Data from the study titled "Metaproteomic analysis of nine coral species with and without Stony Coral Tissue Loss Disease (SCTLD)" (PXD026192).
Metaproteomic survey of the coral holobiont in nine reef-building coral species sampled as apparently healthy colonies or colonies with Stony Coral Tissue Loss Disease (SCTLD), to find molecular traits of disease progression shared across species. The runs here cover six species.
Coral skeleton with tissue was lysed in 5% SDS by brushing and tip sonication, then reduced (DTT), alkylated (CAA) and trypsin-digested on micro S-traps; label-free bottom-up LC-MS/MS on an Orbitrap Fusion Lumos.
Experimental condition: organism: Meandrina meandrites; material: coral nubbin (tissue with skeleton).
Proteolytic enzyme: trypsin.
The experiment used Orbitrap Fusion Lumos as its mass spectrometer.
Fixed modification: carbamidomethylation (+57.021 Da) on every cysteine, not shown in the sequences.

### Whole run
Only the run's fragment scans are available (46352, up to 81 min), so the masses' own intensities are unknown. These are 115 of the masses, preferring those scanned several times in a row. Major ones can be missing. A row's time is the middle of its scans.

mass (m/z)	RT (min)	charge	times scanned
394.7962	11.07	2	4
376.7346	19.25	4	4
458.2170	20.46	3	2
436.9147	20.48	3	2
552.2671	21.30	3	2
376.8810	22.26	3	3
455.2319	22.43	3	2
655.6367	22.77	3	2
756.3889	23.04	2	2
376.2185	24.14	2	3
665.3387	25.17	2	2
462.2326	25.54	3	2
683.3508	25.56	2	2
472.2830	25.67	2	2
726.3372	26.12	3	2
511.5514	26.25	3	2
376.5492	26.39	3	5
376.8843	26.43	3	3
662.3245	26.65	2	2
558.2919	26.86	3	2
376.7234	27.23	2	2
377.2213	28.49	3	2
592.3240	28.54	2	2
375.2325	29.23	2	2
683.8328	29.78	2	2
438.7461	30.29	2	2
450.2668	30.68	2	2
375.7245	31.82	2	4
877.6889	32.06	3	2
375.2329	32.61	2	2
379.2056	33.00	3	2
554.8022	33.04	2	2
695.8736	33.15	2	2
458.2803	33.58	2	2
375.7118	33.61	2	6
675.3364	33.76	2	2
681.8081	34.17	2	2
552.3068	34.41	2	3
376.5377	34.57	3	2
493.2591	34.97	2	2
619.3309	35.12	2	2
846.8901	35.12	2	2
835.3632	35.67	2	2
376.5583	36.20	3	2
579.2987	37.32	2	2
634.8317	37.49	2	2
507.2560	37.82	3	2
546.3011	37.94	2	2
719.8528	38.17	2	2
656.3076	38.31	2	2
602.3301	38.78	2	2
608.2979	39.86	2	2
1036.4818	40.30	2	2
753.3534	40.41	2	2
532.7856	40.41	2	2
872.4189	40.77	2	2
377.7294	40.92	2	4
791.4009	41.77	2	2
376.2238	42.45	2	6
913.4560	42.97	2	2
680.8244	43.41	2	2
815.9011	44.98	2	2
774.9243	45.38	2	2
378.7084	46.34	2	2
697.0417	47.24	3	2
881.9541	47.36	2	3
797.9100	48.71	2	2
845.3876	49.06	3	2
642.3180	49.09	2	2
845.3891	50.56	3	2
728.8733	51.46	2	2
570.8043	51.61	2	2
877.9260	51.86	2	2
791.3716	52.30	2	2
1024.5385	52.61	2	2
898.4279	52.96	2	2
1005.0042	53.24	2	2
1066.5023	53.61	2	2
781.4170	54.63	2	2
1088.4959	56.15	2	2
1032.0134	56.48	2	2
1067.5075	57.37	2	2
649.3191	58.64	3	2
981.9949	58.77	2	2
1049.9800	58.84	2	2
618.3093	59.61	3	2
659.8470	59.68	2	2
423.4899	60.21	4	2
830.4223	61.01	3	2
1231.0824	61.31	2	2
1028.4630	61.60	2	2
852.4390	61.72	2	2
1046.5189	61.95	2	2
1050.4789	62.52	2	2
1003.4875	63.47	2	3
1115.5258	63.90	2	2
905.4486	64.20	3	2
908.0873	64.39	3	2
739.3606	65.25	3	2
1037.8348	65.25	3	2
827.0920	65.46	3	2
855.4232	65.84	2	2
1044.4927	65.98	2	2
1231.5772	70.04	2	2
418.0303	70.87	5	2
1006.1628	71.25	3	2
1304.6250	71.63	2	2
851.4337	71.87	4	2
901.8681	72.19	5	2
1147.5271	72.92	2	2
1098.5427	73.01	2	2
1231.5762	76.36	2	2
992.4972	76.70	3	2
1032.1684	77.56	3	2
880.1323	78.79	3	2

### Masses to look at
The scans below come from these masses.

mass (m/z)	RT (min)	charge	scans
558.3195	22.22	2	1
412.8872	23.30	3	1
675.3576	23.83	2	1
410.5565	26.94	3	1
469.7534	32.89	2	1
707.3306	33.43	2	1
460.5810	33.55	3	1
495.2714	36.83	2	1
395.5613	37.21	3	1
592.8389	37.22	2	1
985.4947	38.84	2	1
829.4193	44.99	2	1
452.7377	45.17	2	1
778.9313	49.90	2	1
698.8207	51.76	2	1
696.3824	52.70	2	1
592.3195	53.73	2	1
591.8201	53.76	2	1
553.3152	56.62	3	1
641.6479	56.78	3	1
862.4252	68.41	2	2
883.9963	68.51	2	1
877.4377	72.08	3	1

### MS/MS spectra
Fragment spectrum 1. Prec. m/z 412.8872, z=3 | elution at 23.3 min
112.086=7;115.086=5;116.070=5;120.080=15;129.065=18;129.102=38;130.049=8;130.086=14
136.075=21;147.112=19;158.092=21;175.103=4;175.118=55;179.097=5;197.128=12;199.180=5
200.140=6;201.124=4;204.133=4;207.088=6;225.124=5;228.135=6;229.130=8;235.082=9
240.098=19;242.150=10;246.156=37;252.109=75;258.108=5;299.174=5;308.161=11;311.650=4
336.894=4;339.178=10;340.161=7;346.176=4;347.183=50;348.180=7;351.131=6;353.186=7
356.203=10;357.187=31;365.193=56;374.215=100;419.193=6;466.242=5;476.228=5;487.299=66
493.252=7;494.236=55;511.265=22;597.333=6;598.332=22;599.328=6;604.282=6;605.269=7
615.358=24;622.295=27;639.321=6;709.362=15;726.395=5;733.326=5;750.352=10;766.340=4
Peptide call: HNLEQQIQAR
Confidence in the match: confident, 99%
Peak identities:
175.118  y1
246.156  y2
374.215  y3
487.299  y4
615.358  y5
252.109  b2
365.193  b3
494.236  b4
622.295  b5
311.650  b5^2+
750.352  b6
158.092  y1-NH3
229.130  y2-NH3
356.203  y3-H2O
357.187  y3-NH3
179.097  y3-NH3^2+
598.332  y5-NH3
726.395  y6-NH3
235.082  b2-NH3
347.183  b3-H2O
476.228  b4-H2O
604.282  b5-H2O
605.269  b5-NH3
733.326  b6-NH3
466.242  a4
200.140  int. NL-CO
228.135  int. NL
240.098  int. EQ-H2O
242.150  int. QI
258.108  int. EQ
112.086  Imm-R-NH3

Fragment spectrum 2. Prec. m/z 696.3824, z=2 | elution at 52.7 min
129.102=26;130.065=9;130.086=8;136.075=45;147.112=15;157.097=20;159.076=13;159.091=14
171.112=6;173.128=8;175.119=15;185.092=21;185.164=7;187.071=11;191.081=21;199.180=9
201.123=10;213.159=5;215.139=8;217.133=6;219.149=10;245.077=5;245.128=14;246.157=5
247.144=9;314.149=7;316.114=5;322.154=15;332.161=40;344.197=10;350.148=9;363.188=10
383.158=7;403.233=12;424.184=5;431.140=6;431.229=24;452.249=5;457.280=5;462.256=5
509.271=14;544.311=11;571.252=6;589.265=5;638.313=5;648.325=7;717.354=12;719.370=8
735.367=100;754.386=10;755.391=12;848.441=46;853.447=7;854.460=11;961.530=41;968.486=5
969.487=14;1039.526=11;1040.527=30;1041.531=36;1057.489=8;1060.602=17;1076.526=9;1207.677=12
Peptide call: SPFVIIPEGGTFK
Confidence in the match: confident, 99%
Peak identities:
147.112  y1
452.249  y4
509.271  y5
638.313  y6
735.367  y7
848.441  y8
961.530  y9
1060.602  y10
1207.677  y11
185.092  b2
332.161  b3
431.229  b4
544.311  b5
129.102  y1-H2O
130.086  y1-NH3
717.354  y7-H2O
314.149  b3-H2O
157.097  a2
403.233  a4
159.076  int. GT
185.164  int. VI-CO
213.159  int. VI
217.133  int. PF-CO
219.149  int. FV-CO
245.128  int. PF
247.144  int. FV
344.197  int. PFV
457.280  int. PFVI
589.265  int. PEGGTF
Probable second peptide in the scan: DAEDIEAWVSEK, charge 2, m/z 696.32; its peaks: b2 187.071, b3 316.114, y3 363.188, b4 431.140, y4 462.256, y6 719.370, y9 1076.526

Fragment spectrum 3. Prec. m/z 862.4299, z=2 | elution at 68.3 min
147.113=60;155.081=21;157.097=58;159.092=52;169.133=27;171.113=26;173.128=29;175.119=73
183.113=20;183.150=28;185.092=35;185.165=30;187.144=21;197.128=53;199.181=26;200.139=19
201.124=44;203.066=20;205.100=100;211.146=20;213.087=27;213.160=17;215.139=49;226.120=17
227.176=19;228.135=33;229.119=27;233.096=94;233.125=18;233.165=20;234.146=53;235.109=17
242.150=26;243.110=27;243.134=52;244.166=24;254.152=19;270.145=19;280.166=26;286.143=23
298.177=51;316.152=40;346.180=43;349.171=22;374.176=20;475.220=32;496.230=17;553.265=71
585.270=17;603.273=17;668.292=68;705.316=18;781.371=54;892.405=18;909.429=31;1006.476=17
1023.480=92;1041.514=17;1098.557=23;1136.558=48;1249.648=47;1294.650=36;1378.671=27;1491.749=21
Peptide call: TMLELLNQLDGFDSK
Confidence in the match: confident, 99%
Peak identities:
147.113  y1
234.146  y2
349.171  y3
553.265  y5
668.292  y6
781.371  y7
909.429  y8
1023.480  y9
1136.558  y10
1249.648  y11
1378.671  y12
1491.749  y13
233.096  b2
346.180  b3
475.220  b4
892.405  y8-NH3
205.100  a2
374.176  int. MLE

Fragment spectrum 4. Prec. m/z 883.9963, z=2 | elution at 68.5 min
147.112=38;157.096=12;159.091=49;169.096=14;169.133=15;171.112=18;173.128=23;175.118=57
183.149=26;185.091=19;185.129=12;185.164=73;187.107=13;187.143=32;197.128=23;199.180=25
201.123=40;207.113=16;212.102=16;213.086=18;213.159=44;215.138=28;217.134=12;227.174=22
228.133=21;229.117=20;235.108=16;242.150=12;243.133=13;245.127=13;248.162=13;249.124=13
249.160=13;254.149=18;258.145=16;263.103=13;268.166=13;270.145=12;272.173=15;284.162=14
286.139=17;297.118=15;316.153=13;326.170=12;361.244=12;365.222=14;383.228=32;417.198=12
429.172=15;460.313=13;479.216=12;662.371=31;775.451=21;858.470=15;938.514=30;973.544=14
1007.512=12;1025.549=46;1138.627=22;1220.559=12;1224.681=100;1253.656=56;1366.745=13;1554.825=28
Peptide call: LVSTIDLSYLSDVLTK
Confidence in the match: confident, 99%
Peak identities:
147.112  y1
248.162  y2
361.244  y3
460.313  y4
662.371  y6
775.451  y7
938.514  y8
1025.549  y9
1138.627  y10
1253.656  y11
1366.745  y12
1554.825  y14
213.159  b2
383.228  b4-H2O
185.164  a2
417.198  int. STID
479.216  int. DLSY

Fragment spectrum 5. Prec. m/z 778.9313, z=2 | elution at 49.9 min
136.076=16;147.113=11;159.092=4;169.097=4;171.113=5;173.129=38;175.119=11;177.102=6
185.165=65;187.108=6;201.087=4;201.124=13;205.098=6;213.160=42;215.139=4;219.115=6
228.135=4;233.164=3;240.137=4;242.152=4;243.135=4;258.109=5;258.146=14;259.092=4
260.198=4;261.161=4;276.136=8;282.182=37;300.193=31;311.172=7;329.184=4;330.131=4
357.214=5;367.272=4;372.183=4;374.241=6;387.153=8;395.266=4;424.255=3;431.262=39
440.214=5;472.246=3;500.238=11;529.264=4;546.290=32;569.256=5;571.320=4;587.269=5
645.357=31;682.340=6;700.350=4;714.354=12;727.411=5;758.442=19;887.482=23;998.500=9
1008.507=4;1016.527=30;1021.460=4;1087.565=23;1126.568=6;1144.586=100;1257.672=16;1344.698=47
Peptide call: LVSIGAEEIVDGNLK
Confidence in the match: confident, 99%
Peak identities:
147.113  y1
260.198  y2
374.241  y3
431.262  y4
546.290  y5
645.357  y6
758.442  y7
887.482  y8
1016.527  y9
1087.565  y10
1144.586  y11
1257.672  y12
1344.698  y13
213.160  b2
300.193  b3
357.214  y3-NH3
529.264  y5-NH3
1126.568  y11-H2O
282.182  b3-H2O
395.266  b4-H2O
185.165  a2
169.097  int. VS-H2O
171.113  int. IG
173.129  int. SI-CO
187.108  int. VS
201.087  int. AE
201.124  int. SI
215.139  int. EI-CO
228.135  int. NL
240.137  int. SIG-H2O
242.152  int. IGA
243.135  int. EI
258.109  int. GAE
258.146  int. SIG
259.092  int. EE
329.184  int. SIGA
330.131  int. AEE
387.153  int. GAEE

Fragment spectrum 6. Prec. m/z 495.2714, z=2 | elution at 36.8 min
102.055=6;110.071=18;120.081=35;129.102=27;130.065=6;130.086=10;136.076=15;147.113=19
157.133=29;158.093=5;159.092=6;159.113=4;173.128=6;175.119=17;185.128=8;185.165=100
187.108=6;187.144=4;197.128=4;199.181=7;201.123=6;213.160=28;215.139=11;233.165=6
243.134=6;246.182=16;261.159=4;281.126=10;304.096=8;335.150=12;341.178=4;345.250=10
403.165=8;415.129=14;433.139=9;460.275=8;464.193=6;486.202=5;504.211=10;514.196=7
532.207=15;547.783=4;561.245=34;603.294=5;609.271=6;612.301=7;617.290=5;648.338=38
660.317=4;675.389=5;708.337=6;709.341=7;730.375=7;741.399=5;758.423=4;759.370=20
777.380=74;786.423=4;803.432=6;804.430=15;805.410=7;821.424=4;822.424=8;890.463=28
Peptide call: VLEGMDVVK
Confidence in the match: confident, 99%
Peak identities:
147.113  y1
246.182  y2
345.250  y3
460.275  y4
648.338  y6
777.380  y7
890.463  y8
213.160  b2
129.102  y1-H2O
130.086  y1-NH3
759.370  y7-H2O
185.165  a2
215.139  int. LE-CO
243.134  int. LE
304.096  int. GMD
403.165  int. GMDV
433.139  int. EGMD
102.055  Imm-E

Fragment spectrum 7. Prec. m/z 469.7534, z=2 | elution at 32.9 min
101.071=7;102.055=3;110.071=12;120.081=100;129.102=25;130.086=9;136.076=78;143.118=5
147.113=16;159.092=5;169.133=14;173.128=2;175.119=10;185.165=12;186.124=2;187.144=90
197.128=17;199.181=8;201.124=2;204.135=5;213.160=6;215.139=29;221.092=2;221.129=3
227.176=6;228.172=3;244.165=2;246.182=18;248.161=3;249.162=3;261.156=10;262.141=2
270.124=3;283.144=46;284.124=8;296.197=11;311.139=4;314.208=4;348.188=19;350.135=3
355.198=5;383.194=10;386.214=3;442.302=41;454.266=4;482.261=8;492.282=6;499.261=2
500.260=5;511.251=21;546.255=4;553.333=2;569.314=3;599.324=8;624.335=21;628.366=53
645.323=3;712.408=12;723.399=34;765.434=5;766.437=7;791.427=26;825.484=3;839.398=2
Peptide call: FYGEPVVK
Confidence in the match: leaning, 80%
Peak identities:
147.113  y1
246.182  y2
442.302  y4
628.366  y6
791.427  y7
311.139  b2
129.102  y1-H2O
130.086  y1-NH3
228.172  y2-H2O
553.333  y5-H2O
283.144  a2
169.133  int. PV-CO
197.128  int. PV
221.092  int. YG
284.124  int. GEP
296.197  int. PVV
350.135  int. YGE
383.194  int. GEPV
102.055  Imm-E
120.081  Imm-F
136.076  Imm-Y

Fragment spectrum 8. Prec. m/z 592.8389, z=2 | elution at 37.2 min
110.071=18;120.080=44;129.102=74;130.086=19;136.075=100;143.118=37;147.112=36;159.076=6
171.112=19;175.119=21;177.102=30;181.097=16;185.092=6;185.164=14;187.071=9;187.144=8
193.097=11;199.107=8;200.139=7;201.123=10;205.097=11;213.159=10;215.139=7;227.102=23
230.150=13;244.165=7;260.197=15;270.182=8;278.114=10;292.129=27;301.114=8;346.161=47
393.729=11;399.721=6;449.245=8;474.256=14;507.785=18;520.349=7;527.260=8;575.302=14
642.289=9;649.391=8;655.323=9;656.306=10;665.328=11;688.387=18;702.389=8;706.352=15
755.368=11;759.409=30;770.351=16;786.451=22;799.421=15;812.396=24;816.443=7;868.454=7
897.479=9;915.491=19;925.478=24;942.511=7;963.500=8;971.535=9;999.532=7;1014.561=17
Peptide call: GIVEHEFIIK
Confidence in the match: confident, 99%
Peak identities:
147.112  y1
260.197  y2
520.349  y4
649.391  y5
786.451  y6
393.729  y6^2+
915.491  y7
1014.561  y8
507.785  y8^2+
171.112  b2
270.182  b3
665.328  b6
812.396  b7
925.478  b8
129.102  y1-H2O
130.086  y1-NH3
897.479  y7-H2O
449.245  y7-H2O^2+
143.118  a2
527.260  int. HEFI
110.071  Imm-H
120.080  Imm-F

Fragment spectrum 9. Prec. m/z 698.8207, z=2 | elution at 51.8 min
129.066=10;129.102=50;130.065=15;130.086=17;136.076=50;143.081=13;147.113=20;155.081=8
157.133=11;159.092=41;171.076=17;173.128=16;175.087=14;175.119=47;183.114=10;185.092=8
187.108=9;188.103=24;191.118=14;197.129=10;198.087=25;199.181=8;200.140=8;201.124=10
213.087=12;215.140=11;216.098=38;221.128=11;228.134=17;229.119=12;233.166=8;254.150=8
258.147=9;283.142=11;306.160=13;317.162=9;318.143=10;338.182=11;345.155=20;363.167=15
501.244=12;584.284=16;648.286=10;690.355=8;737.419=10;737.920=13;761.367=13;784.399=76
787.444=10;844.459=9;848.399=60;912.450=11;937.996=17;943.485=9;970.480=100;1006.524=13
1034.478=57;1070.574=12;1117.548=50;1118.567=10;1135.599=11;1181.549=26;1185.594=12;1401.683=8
Peptide call: NTFWSLM[+15.9949]YYR
Confidence in the match: confident, 99%
Peak identities:
175.119  y1
338.182  y2
501.244  y3
648.286  y4
761.367  y5
848.399  y6
1034.478  y7
1181.549  y8
216.098  b2
363.167  b3
584.284  y4-CH4SO
784.399  y6-CH4SO
970.480  y7-CH4SO
1117.548  y8-CH4SO
198.087  b2-H2O
345.155  b3-H2O
188.103  a2
136.076  Imm-Y
159.092  Imm-W

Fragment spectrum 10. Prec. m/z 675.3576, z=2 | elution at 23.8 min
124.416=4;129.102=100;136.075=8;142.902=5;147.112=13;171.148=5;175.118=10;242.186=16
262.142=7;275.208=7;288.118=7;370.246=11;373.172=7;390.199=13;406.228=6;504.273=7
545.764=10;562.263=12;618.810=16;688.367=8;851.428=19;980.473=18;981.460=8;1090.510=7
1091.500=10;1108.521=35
Peptide call: LKQEYNALQDK
Confidence in the match: confident, 99%
Peak identities:
147.112  y1
262.142  y2
390.199  y3
688.367  y6
851.428  y7
980.473  y8
1108.521  y9
618.810  y10^2+
242.186  b2
370.246  b3
129.102  y1-H2O
373.172  y3-NH3
1090.510  y9-H2O
1091.500  y9-NH3
545.764  y9-H2O^2+
136.075  Imm-Y

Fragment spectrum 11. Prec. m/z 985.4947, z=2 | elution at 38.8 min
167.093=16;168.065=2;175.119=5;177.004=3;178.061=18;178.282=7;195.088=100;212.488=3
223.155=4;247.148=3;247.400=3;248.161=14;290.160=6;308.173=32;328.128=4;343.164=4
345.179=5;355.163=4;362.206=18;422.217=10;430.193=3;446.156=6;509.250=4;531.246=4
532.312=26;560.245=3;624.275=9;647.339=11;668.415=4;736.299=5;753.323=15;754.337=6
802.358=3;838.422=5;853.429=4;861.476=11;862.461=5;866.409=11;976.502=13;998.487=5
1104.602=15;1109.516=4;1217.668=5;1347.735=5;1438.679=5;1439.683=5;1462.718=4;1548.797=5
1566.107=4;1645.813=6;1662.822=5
Peptide call: GHINSDEIKDTIDGLNTK
Confidence in the match: confident, 99%
Peak identities:
248.161  y2
362.206  y3
532.312  y5
647.339  y6
861.476  y8
976.502  y9
1104.602  y10
1217.668  y11
1548.797  y14
1662.822  y15
195.088  b2
308.173  b3
422.217  b4
509.250  b5
624.275  b6
753.323  b7
866.409  b8
1109.516  b10
1438.679  b13
345.179  y3-NH3
1645.813  y15-NH3
290.160  b3-H2O
736.299  b7-NH3
167.093  a2
430.193  int. INSD
446.156  int. NSDE
1439.683  b13 isotope

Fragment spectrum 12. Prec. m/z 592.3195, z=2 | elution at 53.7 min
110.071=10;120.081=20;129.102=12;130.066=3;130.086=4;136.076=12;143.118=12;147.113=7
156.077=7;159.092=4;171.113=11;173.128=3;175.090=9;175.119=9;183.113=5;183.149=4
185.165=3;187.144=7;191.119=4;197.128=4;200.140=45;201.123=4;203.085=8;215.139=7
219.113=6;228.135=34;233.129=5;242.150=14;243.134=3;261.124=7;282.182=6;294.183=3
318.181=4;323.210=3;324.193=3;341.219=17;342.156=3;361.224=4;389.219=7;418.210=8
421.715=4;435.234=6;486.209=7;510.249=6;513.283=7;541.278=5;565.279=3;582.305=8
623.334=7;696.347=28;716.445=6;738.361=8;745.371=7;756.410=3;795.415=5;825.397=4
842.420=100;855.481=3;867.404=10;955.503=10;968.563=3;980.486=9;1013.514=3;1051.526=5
Peptide call: NLLPYFPYR selected as M+1
Confidence in the match: confident, 99%
Peak identities:
175.119  y1
435.234  y3
582.305  y4
745.371  y5
842.420  y6
421.715  y6^2+
955.503  y7
228.135  b2
341.219  b3
418.210  y3-NH3
565.279  y4-NH3
825.397  y6-NH3
323.210  b3-H2O
324.193  b3-NH3
200.140  a2
233.129  int. PY-CO
261.124  int. PY
120.081  Imm-F
136.076  Imm-Y

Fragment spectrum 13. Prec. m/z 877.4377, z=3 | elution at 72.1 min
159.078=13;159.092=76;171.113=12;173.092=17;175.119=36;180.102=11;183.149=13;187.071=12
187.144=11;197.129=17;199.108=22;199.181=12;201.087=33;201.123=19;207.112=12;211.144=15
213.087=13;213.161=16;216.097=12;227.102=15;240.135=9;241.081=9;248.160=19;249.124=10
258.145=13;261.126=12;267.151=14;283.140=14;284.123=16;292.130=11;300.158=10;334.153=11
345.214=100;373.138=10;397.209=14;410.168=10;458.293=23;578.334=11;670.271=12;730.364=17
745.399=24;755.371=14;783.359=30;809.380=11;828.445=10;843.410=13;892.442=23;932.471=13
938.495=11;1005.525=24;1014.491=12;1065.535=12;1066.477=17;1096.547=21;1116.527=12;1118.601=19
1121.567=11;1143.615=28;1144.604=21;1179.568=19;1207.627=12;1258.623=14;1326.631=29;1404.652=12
Peptide call: unassigned

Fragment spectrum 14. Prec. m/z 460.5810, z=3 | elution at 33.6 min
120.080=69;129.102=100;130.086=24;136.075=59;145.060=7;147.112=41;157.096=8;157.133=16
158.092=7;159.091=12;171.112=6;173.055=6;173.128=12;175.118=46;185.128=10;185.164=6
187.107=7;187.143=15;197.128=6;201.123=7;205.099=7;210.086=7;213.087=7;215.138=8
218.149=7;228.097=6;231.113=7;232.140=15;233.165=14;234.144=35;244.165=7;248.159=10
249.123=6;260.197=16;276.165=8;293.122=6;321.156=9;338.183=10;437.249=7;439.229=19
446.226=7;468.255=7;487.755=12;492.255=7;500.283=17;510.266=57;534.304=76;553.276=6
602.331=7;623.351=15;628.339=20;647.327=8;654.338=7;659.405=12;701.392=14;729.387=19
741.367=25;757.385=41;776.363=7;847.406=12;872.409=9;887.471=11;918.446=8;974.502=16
Peptide call: TRLEQEIATYR
Confidence in the match: fairly confident, 90%
Peak identities:
175.118  y1
338.183  y2
439.229  y3
510.266  y4
623.351  y5
500.283  b4
628.339  b5
757.385  b6
158.092  y1-NH3
321.156  y2-NH3
492.255  y4-H2O
553.276  y9-NH3^2+
729.387  a6
136.075  Imm-Y

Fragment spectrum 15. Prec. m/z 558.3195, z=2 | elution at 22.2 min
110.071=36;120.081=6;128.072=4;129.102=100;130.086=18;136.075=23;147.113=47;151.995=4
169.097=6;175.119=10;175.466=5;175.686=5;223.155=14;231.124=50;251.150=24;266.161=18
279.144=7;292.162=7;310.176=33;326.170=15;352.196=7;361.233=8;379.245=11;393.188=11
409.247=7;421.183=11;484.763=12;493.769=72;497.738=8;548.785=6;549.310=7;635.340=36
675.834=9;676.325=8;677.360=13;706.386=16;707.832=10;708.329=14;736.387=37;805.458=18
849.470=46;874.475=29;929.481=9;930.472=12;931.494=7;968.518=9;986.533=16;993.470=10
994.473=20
Peptide call: KHLTPEVYK selected as M+1
Confidence in the match: confident, 99%
Peak identities:
147.113  y1
310.176  y2
409.247  y3
635.340  y5
736.387  y6
849.470  y7
986.533  y8
493.769  y8^2+
266.161  b2
379.245  b3
706.386  b6
805.458  b7
968.518  b8
484.763  b8^2+
129.102  y1-H2O
130.086  y1-NH3
361.233  b3-H2O
223.155  int. HL-CO
251.150  int. HL
326.170  int. PEV
352.196  int. HLT
110.071  Imm-H
136.075  Imm-Y

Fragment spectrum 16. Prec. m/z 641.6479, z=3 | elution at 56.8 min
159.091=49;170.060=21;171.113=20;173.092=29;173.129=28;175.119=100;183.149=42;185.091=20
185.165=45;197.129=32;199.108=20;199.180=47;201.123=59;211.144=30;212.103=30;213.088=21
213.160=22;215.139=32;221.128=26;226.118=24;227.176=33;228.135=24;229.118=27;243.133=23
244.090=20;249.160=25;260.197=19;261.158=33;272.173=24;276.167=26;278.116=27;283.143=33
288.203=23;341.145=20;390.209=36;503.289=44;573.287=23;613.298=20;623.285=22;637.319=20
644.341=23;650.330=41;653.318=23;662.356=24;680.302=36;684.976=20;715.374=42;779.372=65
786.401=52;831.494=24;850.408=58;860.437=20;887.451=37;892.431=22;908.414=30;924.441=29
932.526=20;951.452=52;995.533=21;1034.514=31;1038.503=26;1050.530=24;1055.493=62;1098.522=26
Peptide call: ATGYGLVYFTAEM[+15.9949]LNTR
Confidence in the match: confident, 99%
Peak identities:
175.119  y1
276.167  y2
390.209  y3
503.289  y4
650.330  y5
779.372  y6
850.408  y7
951.452  y8
1098.522  y9
173.092  b2
662.356  b7
715.374  y6-CH4SO
212.103  b3-H2O
644.341  b7-H2O

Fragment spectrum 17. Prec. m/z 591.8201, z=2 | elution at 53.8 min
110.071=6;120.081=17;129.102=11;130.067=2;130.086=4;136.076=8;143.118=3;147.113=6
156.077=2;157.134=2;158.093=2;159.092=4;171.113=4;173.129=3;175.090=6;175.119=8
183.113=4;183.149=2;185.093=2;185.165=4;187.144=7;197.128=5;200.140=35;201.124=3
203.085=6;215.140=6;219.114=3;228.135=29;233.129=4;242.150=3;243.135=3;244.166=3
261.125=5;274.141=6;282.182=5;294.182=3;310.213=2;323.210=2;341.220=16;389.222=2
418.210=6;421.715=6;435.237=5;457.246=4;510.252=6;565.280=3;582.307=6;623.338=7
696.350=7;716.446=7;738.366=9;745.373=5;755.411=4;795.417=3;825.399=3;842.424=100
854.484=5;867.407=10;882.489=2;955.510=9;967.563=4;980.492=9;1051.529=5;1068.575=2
Peptide call: NLLPYFPYR
Confidence in the match: confident, 99%
Peak identities:
175.119  y1
435.237  y3
582.307  y4
745.373  y5
842.424  y6
421.715  y6^2+
955.510  y7
228.135  b2
341.220  b3
158.093  y1-NH3
418.210  y3-NH3
565.280  y4-NH3
825.399  y6-NH3
323.210  b3-H2O
200.140  a2
233.129  int. PY-CO
261.125  int. PY
120.081  Imm-F
136.076  Imm-Y

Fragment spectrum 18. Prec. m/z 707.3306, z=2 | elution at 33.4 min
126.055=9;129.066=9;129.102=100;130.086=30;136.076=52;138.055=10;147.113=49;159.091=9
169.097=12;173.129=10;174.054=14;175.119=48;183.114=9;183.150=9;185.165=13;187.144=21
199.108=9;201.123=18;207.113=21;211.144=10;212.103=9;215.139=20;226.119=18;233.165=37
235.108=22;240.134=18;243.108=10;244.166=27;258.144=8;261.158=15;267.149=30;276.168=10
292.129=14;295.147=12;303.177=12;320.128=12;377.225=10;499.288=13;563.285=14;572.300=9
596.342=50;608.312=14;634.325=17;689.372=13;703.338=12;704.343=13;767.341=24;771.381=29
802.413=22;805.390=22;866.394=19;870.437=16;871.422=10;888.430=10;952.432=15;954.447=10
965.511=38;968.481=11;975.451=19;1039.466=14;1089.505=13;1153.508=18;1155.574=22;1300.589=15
Peptide call: LFNSM[+15.9949]GNAGEMVK
Confidence in the match: confident, 99%
Peak identities:
147.113  y1
377.225  y3
563.285  y5
634.325  y6
805.390  y8
952.432  y9
1039.466  y10
1153.508  y11
1300.589  y12
261.158  b2
129.102  y1-H2O
130.086  y1-NH3
888.430  y9-CH4SO
1089.505  y11-CH4SO
233.165  a2
243.108  int. GNA

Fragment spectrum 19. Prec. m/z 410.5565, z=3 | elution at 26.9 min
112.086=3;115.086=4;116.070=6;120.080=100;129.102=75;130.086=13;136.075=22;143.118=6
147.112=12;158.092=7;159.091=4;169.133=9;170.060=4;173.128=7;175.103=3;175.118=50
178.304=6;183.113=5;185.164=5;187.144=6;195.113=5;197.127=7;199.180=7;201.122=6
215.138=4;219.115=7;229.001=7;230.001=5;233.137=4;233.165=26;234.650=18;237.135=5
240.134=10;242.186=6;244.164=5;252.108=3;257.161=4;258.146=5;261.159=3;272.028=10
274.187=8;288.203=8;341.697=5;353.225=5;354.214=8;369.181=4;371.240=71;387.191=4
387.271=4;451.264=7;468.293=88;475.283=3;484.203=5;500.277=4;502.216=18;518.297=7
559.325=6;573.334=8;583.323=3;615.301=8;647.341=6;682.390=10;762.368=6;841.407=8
Peptide call: FLKEEN[+0.9840]PPVR
Confidence in the match: confident, 99%
Peak identities:
175.118  y1
274.187  y2
371.240  y3
468.293  y4
234.650  y4^2+
583.323  y5
841.407  y7
261.159  b2
518.297  b4
647.341  b5
762.368  b6
158.092  y1-NH3
257.161  y2-NH3
354.214  y3-NH3
451.264  y4-NH3
233.165  a2
169.133  int. PV-CO
195.113  int. PP
197.127  int. PV
240.134  int. KE-H2O
242.186  int. LK
258.146  int. KE
502.216  int. KEEN[+0.9840]
112.086  Imm-R-NH3
120.080  Imm-F

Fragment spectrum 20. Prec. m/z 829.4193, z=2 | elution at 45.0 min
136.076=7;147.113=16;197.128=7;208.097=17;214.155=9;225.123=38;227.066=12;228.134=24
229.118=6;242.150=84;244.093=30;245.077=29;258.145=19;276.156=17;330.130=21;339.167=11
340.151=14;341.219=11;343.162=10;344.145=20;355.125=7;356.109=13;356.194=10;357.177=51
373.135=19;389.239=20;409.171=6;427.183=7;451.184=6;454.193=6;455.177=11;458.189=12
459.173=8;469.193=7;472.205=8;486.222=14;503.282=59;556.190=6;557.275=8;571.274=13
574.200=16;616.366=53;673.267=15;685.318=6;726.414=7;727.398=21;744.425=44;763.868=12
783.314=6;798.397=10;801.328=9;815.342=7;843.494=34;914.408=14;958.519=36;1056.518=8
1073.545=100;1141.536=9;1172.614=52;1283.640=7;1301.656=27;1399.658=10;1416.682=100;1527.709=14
Peptide call: LQDEVDDVQLNLEK
Confidence in the match: confident, 99%
Peak identities:
147.113  y1
276.156  y2
389.239  y3
503.282  y4
616.366  y5
744.425  y6
843.494  y7
958.519  y8
1073.545  y9
1172.614  y10
1301.656  y11
1416.682  y12
242.150  b2
357.177  b3
486.222  b4
815.342  b7
914.408  b8
258.145  y2-H2O
726.414  y6-H2O
727.398  y6-NH3
1056.518  y9-NH3
1283.640  y11-H2O
1399.658  y12-NH3
1527.709  y13-NH3
763.868  y13-H2O^2+
225.123  b2-NH3
339.167  b3-H2O
340.151  b3-NH3
469.193  b4-NH3
214.155  a2
227.066  int. DE-H2O
228.134  int. VQ
229.118  int. EV
244.093  int. QD
245.077  int. DE
330.130  int. VDD
341.219  int. VQL
343.162  int. DVQ
344.145  int. DEV
355.125  int. QDE-H2O
356.194  int. QLN
373.135  int. QDE
458.189  int. DDVQ
459.173  int. DEVD
472.205  int. QDEV

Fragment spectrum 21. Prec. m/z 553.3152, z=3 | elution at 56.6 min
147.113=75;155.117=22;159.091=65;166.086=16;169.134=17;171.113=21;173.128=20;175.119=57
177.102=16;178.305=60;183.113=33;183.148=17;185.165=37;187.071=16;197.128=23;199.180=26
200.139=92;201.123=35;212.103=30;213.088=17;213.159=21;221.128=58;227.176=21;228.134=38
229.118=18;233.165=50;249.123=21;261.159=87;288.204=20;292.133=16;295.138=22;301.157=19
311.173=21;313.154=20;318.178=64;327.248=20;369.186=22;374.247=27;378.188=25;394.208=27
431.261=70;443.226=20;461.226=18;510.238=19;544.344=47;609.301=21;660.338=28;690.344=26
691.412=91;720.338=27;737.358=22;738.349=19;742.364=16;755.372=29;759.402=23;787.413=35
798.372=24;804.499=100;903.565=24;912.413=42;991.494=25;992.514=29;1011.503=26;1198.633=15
Peptide call: NLTNPNTVIFLIGNK
Confidence in the match: confident, 99%
Peak identities:
147.113  y1
261.159  y2
318.178  y3
431.261  y4
544.344  y5
691.412  y6
804.499  y7
903.565  y8
228.134  b2
443.226  b4
755.372  b7
311.173  b3-H2O
737.358  b7-H2O
738.349  b7-NH3
200.139  a2
374.247  int. IFL

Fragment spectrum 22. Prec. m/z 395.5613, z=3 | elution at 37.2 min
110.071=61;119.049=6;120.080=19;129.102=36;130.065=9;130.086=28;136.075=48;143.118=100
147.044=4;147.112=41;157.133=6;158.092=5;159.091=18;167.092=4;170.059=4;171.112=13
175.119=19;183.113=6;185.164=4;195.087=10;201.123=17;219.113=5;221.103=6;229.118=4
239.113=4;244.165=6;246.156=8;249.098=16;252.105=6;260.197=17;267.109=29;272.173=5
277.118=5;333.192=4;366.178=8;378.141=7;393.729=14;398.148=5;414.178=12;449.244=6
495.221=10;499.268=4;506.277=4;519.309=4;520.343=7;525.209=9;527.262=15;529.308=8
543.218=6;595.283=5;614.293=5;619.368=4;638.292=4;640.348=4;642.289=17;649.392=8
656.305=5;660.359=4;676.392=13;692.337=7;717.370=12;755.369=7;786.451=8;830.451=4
The same neutral mass as scan 8, at another charge and at about the same time. Shared peaks include that scan's b2, y1, y2, y5, y6 and y6^2+.
Peptide call: GIVEHEFIIK
Confidence in the match: confident, 99%
Peak identities:
147.112  y1
260.197  y2
649.392  y5
786.451  y6
393.729  y6^2+
171.112  b2
129.102  y1-H2O
130.086  y1-NH3
449.244  y7-H2O^2+
499.268  y8-NH3^2+
143.118  a2
201.123  int. VE-CO
229.118  int. VE
239.113  int. EH-CO
249.098  int. EH-H2O
267.109  int. EH
277.118  int. EF
366.178  int. VEH
414.178  int. HEF
495.221  int. VEHE
527.262  int. HEFI
543.218  int. EHEF
110.071  Imm-H
120.080  Imm-F

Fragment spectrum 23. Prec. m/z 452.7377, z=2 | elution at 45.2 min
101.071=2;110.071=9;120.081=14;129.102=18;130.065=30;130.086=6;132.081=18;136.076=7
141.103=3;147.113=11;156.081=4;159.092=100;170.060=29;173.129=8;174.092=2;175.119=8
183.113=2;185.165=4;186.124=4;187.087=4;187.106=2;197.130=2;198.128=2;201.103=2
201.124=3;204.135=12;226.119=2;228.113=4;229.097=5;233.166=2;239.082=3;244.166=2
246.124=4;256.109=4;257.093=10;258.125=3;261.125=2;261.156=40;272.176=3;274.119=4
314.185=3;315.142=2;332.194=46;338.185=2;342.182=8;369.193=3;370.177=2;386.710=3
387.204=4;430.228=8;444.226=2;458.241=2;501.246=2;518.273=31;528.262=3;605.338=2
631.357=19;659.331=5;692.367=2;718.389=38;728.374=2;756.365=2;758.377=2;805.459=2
Peptide call: WSLWAGGK
Confidence in the match: confident, 99%
Peak identities:
147.113  y1
204.135  y2
261.156  y3
332.194  y4
518.273  y5
631.357  y6
718.389  y7
274.119  b2
387.204  b3
129.102  y1-H2O
130.086  y1-NH3
186.124  y2-H2O
187.106  y2-NH3
314.185  y4-H2O
501.246  y5-NH3
256.109  b2-H2O
369.193  b3-H2O
246.124  a2
444.226  p-NH3^2+
173.129  int. SL-CO
183.113  int. SL-H2O
201.124  int. SL
258.125  int. WA
458.241  int. SLWA
159.092  Imm-W

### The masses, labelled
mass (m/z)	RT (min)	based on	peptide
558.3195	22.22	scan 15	KHLTPEVYK selected as M+1
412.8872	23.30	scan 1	HNLEQQIQAR
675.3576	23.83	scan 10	LKQEYNALQDK
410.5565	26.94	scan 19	FLKEEN[+0.9840]PPVR
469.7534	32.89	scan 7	FYGEPVVK (uncertain)
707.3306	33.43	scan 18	LFNSM[+15.9949]GNAGEMVK
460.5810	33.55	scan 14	TRLEQEIATYR
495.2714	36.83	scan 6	VLEGMDVVK
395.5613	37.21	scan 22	GIVEHEFIIK
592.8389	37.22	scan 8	GIVEHEFIIK
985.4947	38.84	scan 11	GHINSDEIKDTIDGLNTK
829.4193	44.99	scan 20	LQDEVDDVQLNLEK
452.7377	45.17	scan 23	WSLWAGGK
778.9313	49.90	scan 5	LVSIGAEEIVDGNLK
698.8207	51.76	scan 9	NTFWSLM[+15.9949]YYR
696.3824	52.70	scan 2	SPFVIIPEGGTFK
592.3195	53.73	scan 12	NLLPYFPYR selected as M+1
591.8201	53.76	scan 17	NLLPYFPYR
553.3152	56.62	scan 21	NLTNPNTVIFLIGNK
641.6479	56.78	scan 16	ATGYGLVYFTAEM[+15.9949]LNTR
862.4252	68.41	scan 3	TMLELLNQLDGFDSK
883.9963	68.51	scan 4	LVSTIDLSYLSDVLTK
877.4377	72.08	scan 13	unknown